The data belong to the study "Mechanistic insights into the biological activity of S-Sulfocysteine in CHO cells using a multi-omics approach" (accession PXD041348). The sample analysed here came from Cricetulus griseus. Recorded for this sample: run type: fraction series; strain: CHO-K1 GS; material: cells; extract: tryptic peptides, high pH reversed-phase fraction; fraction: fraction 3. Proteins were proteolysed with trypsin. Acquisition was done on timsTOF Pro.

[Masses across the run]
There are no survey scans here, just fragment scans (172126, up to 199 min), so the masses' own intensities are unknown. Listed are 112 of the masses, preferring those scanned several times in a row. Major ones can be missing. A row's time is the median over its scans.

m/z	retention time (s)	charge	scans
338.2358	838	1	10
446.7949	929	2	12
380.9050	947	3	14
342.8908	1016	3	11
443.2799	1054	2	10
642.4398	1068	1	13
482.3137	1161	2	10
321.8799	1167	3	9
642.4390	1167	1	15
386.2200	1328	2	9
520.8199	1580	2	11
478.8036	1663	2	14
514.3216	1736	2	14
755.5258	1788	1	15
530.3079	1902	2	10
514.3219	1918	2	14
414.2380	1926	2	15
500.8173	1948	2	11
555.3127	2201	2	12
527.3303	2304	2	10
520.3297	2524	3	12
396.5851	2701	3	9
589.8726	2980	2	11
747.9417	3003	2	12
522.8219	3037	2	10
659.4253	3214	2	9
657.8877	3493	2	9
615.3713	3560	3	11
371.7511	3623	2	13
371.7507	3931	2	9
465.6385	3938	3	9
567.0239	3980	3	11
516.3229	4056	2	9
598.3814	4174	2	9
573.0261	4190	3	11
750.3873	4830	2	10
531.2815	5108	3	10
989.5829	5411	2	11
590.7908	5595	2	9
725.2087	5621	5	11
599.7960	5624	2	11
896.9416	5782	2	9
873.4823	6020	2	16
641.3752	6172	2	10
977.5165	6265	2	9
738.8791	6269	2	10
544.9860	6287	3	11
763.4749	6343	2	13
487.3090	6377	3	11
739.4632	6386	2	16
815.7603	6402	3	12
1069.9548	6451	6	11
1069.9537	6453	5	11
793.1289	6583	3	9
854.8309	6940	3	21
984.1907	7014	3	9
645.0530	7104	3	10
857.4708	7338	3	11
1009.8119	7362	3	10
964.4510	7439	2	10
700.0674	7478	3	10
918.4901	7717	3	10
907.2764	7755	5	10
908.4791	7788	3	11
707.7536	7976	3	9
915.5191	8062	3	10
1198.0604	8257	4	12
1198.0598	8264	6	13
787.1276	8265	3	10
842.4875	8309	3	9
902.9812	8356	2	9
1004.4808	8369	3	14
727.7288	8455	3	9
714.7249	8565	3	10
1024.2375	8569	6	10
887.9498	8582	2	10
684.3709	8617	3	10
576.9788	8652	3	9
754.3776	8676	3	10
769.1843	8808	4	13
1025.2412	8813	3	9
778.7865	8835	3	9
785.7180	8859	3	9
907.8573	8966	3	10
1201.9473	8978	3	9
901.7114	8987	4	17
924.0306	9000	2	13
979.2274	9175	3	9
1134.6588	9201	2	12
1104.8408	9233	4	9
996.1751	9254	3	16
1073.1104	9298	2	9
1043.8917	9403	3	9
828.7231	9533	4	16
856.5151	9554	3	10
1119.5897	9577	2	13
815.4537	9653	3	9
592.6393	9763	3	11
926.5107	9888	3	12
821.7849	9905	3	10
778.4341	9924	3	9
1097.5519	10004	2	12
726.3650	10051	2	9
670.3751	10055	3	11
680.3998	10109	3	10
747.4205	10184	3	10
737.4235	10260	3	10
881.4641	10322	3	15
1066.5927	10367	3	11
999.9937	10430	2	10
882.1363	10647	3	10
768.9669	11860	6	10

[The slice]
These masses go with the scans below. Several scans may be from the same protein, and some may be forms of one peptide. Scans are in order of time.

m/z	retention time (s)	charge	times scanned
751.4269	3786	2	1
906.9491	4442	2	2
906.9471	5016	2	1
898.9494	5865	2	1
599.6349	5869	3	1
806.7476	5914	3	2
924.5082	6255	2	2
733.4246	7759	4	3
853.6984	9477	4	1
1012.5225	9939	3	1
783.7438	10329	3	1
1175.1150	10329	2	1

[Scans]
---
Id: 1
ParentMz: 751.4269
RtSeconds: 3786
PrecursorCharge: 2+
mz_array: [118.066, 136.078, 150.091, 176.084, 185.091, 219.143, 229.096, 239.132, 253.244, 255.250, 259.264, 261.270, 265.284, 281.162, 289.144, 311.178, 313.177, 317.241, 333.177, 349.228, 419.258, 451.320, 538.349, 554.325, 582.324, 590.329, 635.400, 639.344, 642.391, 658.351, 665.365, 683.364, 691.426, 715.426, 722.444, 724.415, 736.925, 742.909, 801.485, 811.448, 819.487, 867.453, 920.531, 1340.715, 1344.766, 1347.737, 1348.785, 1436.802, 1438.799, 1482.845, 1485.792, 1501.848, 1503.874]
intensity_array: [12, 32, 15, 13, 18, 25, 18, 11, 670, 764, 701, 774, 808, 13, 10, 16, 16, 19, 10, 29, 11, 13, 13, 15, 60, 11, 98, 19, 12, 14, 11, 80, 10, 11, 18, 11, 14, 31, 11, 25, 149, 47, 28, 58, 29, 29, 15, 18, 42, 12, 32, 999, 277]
Best match: (tmtpro)-NYTPSPSK(tmtpro) (0.90)
Protein: Mannose-6-phosphate isomerase (Mpi, G3I837)
Ions assigned:
imm Y 136.078
b1 419.258
y1 451.320
y2 538.349
a2 554.325
b2 582.324
y3 635.400
b3-H2O 665.365
b3 683.364
y4 722.444
precursor-NH3^2 742.909
y5-H2O 801.485
y5 819.487
b5 867.453
y6 920.531
precursor 1501.848

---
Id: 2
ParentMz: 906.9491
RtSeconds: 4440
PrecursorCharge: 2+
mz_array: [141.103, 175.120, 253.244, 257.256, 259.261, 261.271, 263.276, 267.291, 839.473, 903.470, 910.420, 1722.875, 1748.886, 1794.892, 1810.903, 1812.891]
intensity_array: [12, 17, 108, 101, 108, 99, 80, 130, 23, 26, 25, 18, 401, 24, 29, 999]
Best match: (tmtpro)-QSMSGDPAAM(ox)ASALR (0.60)
Protein: Mannose-6-phosphate isomerase (Mpi, G3I837), if the peptide is right
Ions assigned:
y1 175.120
y9-CH4SO 839.473
y9 903.470
b6 910.420
precursor 1812.891

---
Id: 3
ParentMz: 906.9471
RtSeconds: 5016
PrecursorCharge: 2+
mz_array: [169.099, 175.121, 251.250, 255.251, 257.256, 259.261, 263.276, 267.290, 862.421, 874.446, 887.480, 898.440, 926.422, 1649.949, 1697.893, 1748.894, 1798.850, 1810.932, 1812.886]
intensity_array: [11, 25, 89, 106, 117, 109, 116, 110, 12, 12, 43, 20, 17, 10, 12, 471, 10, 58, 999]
Best match: (tmtpro)-QSM(ox)SGDPAAMASALR (0.60)
Protein: Mannose-6-phosphate isomerase (Mpi, G3I837), if the peptide is right
Ions assigned:
y1 175.121
b6-CH4SO 862.421
y9 887.480
precursor-NH3^2 898.440
b6 926.422
precursor 1812.886

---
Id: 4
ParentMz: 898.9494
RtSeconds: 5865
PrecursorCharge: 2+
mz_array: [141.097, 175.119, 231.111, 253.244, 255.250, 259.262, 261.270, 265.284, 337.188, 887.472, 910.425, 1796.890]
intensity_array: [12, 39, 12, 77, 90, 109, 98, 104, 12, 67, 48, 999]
Best match: (tmtpro)-QSMSGDPAAMASALR (0.60)
Protein: Mannose-6-phosphate isomerase (Mpi, G3I837), if the peptide is right
Ions assigned:
y1 175.119
y9 887.472
b6 910.425
precursor 1796.890

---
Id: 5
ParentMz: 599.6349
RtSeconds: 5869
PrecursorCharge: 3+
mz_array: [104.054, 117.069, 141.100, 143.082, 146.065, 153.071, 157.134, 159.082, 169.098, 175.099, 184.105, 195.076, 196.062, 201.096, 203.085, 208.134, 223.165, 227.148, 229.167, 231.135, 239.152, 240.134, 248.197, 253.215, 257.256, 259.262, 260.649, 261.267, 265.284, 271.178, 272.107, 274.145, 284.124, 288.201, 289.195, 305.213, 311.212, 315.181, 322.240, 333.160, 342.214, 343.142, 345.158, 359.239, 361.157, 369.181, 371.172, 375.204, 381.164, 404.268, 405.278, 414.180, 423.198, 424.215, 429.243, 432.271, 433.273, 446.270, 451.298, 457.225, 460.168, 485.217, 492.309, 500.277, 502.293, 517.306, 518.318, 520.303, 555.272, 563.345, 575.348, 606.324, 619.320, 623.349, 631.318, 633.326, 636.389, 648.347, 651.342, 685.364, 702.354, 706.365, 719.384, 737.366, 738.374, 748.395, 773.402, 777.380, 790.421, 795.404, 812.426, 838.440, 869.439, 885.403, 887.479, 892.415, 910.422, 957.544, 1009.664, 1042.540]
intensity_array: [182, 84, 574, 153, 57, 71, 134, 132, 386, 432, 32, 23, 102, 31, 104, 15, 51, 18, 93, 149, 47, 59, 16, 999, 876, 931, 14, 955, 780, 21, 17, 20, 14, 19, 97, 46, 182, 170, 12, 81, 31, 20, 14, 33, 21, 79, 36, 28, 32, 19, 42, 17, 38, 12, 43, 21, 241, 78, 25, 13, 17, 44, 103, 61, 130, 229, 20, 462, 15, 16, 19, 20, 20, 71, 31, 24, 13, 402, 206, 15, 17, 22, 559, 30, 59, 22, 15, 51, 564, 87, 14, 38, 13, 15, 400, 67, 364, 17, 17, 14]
Best match: (tmtpro)-QSMSGDPAAMASALR (0.99)
Protein: Mannose-6-phosphate isomerase (Mpi, G3I837)
Ions assigned:
imm M 104.054
PAA internal 240.134
y2-NH3 271.178
DPA internal 284.124
y2 288.201
cleaved tag 305.213
y3-NH3 342.214
AAMA internal 345.158
y3 359.239
PAAM internal 371.172
a1 405.278
y4-NH3 429.243
b1 433.273
y4 446.270
a2 492.309
y5-NH3 500.277
b2-H2O 502.293
y5 517.306
b2 520.303
a3 623.349
y6-NH3 631.318
b3-H2O 633.326
y6 648.347
b3 651.342
y7-NH3 702.354
y7 719.384
b4 738.374
b5-H2O 777.380
y8 790.421
y9 887.479
b6-H2O 892.415
b6 910.422

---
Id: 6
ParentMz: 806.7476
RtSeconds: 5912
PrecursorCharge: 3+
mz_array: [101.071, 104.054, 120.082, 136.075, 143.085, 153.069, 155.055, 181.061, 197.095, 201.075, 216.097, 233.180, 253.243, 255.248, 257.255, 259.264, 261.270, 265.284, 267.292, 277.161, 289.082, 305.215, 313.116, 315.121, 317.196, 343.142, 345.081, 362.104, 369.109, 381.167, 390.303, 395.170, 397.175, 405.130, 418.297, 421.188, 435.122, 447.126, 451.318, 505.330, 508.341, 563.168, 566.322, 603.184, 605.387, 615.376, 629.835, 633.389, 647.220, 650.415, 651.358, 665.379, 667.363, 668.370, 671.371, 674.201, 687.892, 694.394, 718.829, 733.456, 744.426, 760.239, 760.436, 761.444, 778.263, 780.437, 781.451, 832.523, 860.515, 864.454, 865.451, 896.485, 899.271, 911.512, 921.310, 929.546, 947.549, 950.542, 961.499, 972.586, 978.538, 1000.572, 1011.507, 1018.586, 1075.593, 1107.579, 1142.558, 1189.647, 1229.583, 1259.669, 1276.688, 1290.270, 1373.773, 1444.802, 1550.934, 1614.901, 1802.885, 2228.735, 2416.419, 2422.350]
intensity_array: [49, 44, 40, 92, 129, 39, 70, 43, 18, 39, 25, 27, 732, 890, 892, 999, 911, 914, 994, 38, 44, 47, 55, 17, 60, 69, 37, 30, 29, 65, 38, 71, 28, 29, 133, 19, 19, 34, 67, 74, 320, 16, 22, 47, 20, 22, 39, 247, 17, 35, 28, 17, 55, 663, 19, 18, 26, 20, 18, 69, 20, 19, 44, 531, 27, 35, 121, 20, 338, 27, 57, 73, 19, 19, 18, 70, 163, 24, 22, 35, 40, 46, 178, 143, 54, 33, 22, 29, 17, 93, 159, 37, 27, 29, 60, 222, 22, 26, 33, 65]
Best match: (tmtpro)-ISQQVSAGNSMDDIC(cam)GK(tmtpro) (0.99)
Protein: Mannose-6-phosphate isomerase (Mpi, G3I837)
Ions assigned:
imm Q 101.071
imm M 104.054
SAG internal 216.097
cleaved tag 305.215
MDD internal 362.104
a1 390.303
b1 418.297
y1 451.318
b2 505.330
y2 508.341
a3 605.387
b3-H2O 615.376
b3 633.389
y3 668.370
a4 733.456
b4-NH3 744.426
b4 761.444
y4 781.451
a5 832.523
b5 860.515
y5 896.485
b6-H2O 929.546
b6 947.549
b7-H2O 1000.572
y6 1011.507
b7 1018.586
b8 1075.593
y7 1142.558
b9 1189.647
y8 1229.583
b10-NH3 1259.669
b10 1276.688

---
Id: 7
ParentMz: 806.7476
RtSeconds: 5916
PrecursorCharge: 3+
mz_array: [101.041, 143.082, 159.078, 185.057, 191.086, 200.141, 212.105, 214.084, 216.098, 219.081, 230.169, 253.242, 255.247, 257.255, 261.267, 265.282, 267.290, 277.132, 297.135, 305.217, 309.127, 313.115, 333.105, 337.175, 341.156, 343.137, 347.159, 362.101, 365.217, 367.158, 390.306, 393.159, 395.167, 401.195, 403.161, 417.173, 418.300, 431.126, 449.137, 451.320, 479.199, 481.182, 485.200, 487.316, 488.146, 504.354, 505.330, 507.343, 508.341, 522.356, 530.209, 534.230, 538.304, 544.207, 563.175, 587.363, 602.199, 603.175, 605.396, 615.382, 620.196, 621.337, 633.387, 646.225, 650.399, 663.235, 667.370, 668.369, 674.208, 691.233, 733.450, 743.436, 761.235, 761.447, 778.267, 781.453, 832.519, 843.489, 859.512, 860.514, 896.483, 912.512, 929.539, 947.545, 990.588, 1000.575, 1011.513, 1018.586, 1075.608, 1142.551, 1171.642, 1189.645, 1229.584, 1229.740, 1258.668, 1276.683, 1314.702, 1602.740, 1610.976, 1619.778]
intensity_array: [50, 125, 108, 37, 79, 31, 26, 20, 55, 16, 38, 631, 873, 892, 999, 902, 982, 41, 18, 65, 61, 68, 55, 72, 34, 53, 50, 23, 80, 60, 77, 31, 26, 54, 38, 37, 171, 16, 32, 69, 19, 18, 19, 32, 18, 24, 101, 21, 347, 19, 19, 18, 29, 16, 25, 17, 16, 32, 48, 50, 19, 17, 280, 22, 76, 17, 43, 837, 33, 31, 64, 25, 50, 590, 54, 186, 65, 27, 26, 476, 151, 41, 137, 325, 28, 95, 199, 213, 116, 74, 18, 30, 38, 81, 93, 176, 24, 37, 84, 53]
Same precursor as scan 6 and at about the same time. Shared peaks include scan 6's y1, y2, y3, y4, y5, y6, y7 and y8.
Best match: (tmtpro)-ISQQVSAGNSMDDIC(cam)GK(tmtpro) (0.99)
Protein: Mannose-6-phosphate isomerase (Mpi, G3I837)
Ions assigned:
SAG internal 216.098
cleaved tag 305.217
MDD internal 362.101
a1 390.306
b1 418.300
SMDD internal 449.137
y1 451.320
b2-H2O 487.316
b2 505.330
y2 508.341
a3 605.396
b3-H2O 615.382
b3 633.387
y3 668.369
a4 733.450
b4-H2O 743.436
b4 761.447
y4 781.453
a5 832.519
b5-NH3 843.489
b5 860.514
y5 896.483
b6-H2O 929.539
b6 947.545
a7 990.588
b7-H2O 1000.575
y6 1011.513
b7 1018.586
b8 1075.608
y7 1142.551
b9-H2O 1171.642
b9 1189.645
y8 1229.584
b10-H2O 1258.668
b10 1276.683
b13-H2O 1619.778

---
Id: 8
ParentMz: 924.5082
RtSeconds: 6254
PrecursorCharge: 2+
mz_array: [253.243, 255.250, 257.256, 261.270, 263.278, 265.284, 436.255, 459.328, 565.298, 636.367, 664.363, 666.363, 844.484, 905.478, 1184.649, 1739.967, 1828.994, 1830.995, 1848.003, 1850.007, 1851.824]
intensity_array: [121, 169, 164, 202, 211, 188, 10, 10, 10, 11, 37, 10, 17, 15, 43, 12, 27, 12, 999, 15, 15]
Best match: (tmtpro)-MEVPGSVTEYK(tmtpro) (0.90)
Protein: Mannose-6-phosphate isomerase (Mpi, G3I837)
Ions assigned:
b1 436.255
b2 565.298
a3 636.367
b3 664.363
y4 844.484
b6 905.478
y8 1184.649
precursor 1848.003

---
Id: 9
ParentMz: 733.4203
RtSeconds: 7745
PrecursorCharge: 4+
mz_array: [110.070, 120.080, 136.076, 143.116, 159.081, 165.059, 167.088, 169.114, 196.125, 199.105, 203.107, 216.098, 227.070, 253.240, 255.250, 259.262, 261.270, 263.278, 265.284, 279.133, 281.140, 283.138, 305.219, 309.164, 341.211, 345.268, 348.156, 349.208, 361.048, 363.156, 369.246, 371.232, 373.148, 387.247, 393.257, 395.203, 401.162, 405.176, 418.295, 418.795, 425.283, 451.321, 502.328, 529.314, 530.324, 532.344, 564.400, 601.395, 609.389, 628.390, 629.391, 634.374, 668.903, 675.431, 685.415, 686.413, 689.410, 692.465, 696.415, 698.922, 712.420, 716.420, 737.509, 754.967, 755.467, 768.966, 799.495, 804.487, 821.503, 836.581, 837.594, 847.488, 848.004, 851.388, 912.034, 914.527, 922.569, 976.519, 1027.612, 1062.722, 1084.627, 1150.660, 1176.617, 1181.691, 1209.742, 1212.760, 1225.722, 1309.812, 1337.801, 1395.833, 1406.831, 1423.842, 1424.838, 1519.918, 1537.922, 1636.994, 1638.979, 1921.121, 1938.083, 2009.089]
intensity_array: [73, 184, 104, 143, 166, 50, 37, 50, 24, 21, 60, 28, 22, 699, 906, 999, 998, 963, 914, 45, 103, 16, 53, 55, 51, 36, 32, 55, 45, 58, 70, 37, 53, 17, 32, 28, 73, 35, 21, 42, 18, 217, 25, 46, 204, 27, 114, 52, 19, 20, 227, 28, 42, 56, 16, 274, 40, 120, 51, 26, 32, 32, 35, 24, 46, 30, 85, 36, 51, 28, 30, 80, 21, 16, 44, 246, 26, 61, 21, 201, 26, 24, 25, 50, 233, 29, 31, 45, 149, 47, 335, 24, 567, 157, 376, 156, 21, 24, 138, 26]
Best match: (tmtpro)-K(tmtpro)VPEFQSLVGEDATEQLK(tmtpro) (0.99)
Protein: Mannose-6-phosphate isomerase (Mpi, G3I837)
Ions assigned:
imm F 120.080
EFQ internal 405.176
b2^2 418.795
y1 451.321
y2 564.400
y3-NH3 675.431
y3 692.465
b1 737.509
y4-NH3 804.487
y4 821.503
b2 836.581
b11^2 912.034
y5 922.569
b5 1209.742
a6 1309.812
b6 1337.801
b7-H2O 1406.831
b7 1424.838
b8-H2O 1519.918
b8 1537.922
b9 1636.994
b12 1938.083
b13 2009.089

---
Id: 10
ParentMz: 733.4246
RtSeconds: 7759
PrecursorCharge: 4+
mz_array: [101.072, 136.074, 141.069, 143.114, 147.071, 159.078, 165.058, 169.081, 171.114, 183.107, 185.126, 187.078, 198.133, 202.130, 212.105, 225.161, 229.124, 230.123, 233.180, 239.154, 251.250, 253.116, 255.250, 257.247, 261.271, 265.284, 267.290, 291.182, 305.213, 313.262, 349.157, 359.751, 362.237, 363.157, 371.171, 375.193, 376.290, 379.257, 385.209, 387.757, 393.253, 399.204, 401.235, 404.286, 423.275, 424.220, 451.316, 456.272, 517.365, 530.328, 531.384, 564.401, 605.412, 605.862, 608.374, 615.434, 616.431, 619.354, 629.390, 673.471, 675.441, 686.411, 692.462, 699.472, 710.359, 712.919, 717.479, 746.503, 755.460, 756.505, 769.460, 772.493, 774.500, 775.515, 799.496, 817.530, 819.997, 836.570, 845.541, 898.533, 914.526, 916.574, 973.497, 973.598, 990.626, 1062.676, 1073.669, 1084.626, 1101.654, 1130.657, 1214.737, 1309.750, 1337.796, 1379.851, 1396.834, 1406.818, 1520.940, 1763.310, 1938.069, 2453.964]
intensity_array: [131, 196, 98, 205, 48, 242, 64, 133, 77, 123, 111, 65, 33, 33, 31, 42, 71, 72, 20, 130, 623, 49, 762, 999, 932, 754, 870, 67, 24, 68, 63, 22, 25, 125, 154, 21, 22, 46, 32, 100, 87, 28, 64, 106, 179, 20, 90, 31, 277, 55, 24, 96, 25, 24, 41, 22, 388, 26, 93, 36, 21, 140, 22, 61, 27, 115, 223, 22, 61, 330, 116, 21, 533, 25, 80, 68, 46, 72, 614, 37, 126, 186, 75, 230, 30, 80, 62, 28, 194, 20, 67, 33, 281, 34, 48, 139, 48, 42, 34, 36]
Same precursor as scan 9 and at about the same time. Shared peaks include that scan's b2, b6, b12, y1, y2 and y3.
Best match: (tmtpro)-K(tmtpro)VPEFQSLVGEDATEQLK(tmtpro) (0.85)
Protein: Mannose-6-phosphate isomerase (Mpi, G3I837)
Ions assigned:
cleaved tag 305.213
y1 451.316
y2 564.401
y3 692.462
b7^2 712.919
b8^2 769.460
b2 836.570
b4 1062.676
b6 1337.796
b7-H2O 1406.818
b12 1938.069

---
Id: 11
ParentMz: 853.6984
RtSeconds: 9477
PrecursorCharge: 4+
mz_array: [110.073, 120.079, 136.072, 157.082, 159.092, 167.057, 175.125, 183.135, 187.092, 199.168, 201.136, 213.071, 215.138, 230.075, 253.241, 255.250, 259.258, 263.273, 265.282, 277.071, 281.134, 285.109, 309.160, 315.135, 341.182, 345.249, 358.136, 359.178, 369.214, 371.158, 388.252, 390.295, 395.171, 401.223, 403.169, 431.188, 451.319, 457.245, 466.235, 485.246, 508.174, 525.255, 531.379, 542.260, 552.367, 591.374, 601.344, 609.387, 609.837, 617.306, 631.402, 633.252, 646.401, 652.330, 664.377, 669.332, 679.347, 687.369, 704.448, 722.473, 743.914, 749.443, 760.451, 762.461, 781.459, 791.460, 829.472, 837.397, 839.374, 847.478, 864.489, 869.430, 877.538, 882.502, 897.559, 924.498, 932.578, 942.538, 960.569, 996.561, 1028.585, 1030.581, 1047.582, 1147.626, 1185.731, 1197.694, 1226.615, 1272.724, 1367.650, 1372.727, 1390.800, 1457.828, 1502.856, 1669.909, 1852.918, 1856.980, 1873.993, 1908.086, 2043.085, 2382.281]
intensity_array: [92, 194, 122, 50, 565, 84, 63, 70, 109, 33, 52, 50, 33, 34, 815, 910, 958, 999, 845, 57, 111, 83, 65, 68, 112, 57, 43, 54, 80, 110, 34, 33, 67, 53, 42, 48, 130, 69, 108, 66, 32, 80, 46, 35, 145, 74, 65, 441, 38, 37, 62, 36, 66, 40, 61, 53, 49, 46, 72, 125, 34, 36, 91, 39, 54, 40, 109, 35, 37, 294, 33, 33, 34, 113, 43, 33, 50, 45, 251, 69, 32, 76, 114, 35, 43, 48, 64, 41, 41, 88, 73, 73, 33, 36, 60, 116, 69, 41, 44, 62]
Best match: (tmtpro)-IIDNSISQNTLGQWIADNQNC(cam)LGTK(tmtpro) (0.99)
Protein: Mannose-6-phosphate isomerase (Mpi, G3I837)
Ions assigned:
imm W 159.092
DNQ internal 358.136
SQNT internal 431.188
y1 451.319
LGQW internal 485.246
b2 531.379
y2 552.367
y3-H2O 591.374
y3 609.387
b3 646.401
y4 722.473
b4 760.451
b5-H2O 829.472
b5 847.478
y5-H2O 864.489
y5 882.502
a6 932.578
b6 960.569
y6 996.561
b7-NH3 1030.581
b7 1047.582
y19^2 1226.615
b10-H2O 1372.727
b14-H2O 1856.980

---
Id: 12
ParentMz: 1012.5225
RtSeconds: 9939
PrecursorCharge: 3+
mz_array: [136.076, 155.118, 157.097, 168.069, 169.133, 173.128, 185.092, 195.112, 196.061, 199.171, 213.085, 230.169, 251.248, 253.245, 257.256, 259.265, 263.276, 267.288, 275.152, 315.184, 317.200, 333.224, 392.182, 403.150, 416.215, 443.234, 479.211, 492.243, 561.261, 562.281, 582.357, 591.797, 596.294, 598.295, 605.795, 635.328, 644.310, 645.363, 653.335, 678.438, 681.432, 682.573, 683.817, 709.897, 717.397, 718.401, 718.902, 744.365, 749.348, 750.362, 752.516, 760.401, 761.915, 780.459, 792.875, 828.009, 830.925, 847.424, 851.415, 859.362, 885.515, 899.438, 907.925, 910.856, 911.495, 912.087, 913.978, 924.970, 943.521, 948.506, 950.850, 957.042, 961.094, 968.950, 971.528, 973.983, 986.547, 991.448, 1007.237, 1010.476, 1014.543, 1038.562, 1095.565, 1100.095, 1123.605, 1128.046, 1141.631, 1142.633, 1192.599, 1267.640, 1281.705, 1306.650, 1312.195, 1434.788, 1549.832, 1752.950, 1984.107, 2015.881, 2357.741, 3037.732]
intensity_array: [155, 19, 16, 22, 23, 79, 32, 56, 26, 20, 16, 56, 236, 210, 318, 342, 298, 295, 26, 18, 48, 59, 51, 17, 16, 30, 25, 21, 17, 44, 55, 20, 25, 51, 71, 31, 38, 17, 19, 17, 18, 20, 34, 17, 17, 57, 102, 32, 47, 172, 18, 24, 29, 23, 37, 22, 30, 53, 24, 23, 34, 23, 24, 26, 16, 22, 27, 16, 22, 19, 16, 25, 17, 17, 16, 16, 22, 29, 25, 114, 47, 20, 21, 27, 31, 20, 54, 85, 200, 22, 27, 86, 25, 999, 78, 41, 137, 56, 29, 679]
Best match: (tmtpro)-SQDDPYLSIYDPPVPDFTVMK(tmtpro) (0.90)
Protein: Mannose-6-phosphate isomerase (Mpi, G3I837)
Ions assigned:
imm Y 136.076
IYD internal 392.182
y2 582.357
b3 635.328
PPVPDF internal 653.335
y3 681.432
b4 750.362
b5 847.424
y14-NH3^2 948.506
b6 1010.476
y7-H2O 1123.605
y7 1141.631
b8-H2O 1192.599
b9-NH3 1306.650
y10 1434.788
y11 1549.832

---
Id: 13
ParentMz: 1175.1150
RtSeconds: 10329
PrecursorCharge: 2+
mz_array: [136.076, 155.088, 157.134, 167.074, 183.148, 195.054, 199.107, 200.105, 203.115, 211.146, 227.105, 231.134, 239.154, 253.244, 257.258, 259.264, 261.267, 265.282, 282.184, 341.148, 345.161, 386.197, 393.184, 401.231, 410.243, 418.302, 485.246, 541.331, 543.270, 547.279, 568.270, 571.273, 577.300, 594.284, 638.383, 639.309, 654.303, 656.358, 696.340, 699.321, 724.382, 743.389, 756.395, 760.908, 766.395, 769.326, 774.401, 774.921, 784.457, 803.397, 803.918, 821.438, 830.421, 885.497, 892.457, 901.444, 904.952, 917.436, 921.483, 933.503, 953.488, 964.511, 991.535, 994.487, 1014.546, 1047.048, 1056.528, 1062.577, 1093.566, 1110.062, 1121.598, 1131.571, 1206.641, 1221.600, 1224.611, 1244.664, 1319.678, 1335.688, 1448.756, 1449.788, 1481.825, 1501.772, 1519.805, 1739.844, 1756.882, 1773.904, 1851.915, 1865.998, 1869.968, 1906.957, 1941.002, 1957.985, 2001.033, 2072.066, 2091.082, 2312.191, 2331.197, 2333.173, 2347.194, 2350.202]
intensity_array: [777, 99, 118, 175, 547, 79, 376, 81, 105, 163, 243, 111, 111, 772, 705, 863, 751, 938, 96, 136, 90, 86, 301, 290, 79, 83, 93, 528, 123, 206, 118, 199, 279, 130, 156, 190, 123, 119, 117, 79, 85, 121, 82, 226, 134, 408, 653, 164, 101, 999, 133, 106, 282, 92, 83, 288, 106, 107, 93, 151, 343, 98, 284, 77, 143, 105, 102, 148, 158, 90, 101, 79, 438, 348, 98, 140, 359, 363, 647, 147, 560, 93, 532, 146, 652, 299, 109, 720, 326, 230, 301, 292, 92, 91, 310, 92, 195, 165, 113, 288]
Best match: (tmtpro)-IGSNSEVAC(cam)LLASSDPLAQI (0.90)
Protein: Mannose-6-phosphate isomerase (Mpi, G3I837)
Ions assigned:
b1 418.302
y5 541.331
y6 656.358
y7 743.389
y8 830.421
b6 892.457
b7 991.535
y10 1014.546
b8 1062.577
b10 1335.688
b11 1448.756
b12-H2O 1501.772
b12 1519.805
b17-H2O 2001.033
b18-H2O 2072.066

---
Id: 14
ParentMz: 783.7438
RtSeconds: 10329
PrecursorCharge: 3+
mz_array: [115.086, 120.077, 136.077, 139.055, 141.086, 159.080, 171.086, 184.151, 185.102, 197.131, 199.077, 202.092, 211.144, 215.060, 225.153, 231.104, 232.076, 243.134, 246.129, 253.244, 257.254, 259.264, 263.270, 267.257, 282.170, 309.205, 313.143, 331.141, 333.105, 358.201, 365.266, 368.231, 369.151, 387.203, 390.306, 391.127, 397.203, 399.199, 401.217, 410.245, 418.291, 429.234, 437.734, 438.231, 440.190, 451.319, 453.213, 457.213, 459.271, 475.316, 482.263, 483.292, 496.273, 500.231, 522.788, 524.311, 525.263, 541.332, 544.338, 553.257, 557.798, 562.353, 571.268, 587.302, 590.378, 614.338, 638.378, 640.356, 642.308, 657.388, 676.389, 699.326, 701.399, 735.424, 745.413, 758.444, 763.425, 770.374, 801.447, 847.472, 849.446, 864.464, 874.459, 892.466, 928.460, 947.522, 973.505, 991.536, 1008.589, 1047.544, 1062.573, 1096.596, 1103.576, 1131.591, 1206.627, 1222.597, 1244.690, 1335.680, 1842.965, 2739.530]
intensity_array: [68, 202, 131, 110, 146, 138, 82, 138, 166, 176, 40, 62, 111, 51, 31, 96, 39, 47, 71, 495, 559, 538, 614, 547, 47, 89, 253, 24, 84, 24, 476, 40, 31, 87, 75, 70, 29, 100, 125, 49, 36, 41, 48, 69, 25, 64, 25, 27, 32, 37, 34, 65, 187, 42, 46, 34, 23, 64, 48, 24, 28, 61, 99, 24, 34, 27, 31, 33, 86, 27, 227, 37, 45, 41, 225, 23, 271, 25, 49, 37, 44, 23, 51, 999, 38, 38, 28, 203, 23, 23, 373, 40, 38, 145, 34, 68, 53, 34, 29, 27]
The same neutral mass as scan 13, at another charge and at about the same time. The peaks in common include scan 13's b1, b6, b7, b8, b10 and y5.
Best match: (tmtpro)-IGSNSEVAC(cam)LLASSDPLAQI (0.99)
Protein: Mannose-6-phosphate isomerase (Mpi, G3I837)
Ions assigned:
y2-NH3 243.134
VAC(cam) internal 331.141
C(cam)LL internal 387.203
a1 390.306
DPLA internal 397.203
b1 418.291
b2 475.316
y5-NH3 524.311
y5 541.332
b3-H2O 544.338
b3 562.353
b4 676.389
a5 735.424
b5-H2O 745.413
b5 763.425
b6-H2O 874.459
b6 892.466
b7 991.536
b8 1062.573
b9 1222.597
b10 1335.680

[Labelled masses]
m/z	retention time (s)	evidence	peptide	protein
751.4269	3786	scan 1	(tmtpro)-NYTPSPSK(tmtpro)	Mpi
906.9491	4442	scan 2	(tmtpro)-QSMSGDPAAM(ox)ASALR (uncertain)	Mpi, if the peptide is right
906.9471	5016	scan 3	(tmtpro)-QSM(ox)SGDPAAMASALR (uncertain)	Mpi, if the peptide is right
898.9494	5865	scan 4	(tmtpro)-QSMSGDPAAMASALR (uncertain)	Mpi, if the peptide is right
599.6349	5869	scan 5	(tmtpro)-QSMSGDPAAMASALR	Mpi
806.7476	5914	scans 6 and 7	(tmtpro)-ISQQVSAGNSMDDIC(cam)GK(tmtpro)	Mpi
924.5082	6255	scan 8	(tmtpro)-MEVPGSVTEYK(tmtpro)	Mpi
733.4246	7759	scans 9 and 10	(tmtpro)-K(tmtpro)VPEFQSLVGEDATEQLK(tmtpro)	Mpi
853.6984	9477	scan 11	(tmtpro)-IIDNSISQNTLGQWIADNQNC(cam)LGTK(tmtpro)	Mpi
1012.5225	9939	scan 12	(tmtpro)-SQDDPYLSIYDPPVPDFTVMK(tmtpro)	Mpi
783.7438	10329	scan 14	(tmtpro)-IGSNSEVAC(cam)LLASSDPLAQI	Mpi
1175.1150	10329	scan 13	(tmtpro)-IGSNSEVAC(cam)LLASSDPLAQI	Mpi

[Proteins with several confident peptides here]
- Scans 1, 5, 6, 7, 8, 9, 10, 11, 12, 13 and 14: 8 peptides of Mannose-6-phosphate isomerase (Mpi, G3I837). These scans cover residues 21-40, 61-85, 163-195, 220-236, 313-320 and 329-360 of its 423 residues. Scans 2, 3 and 4 may belong here too.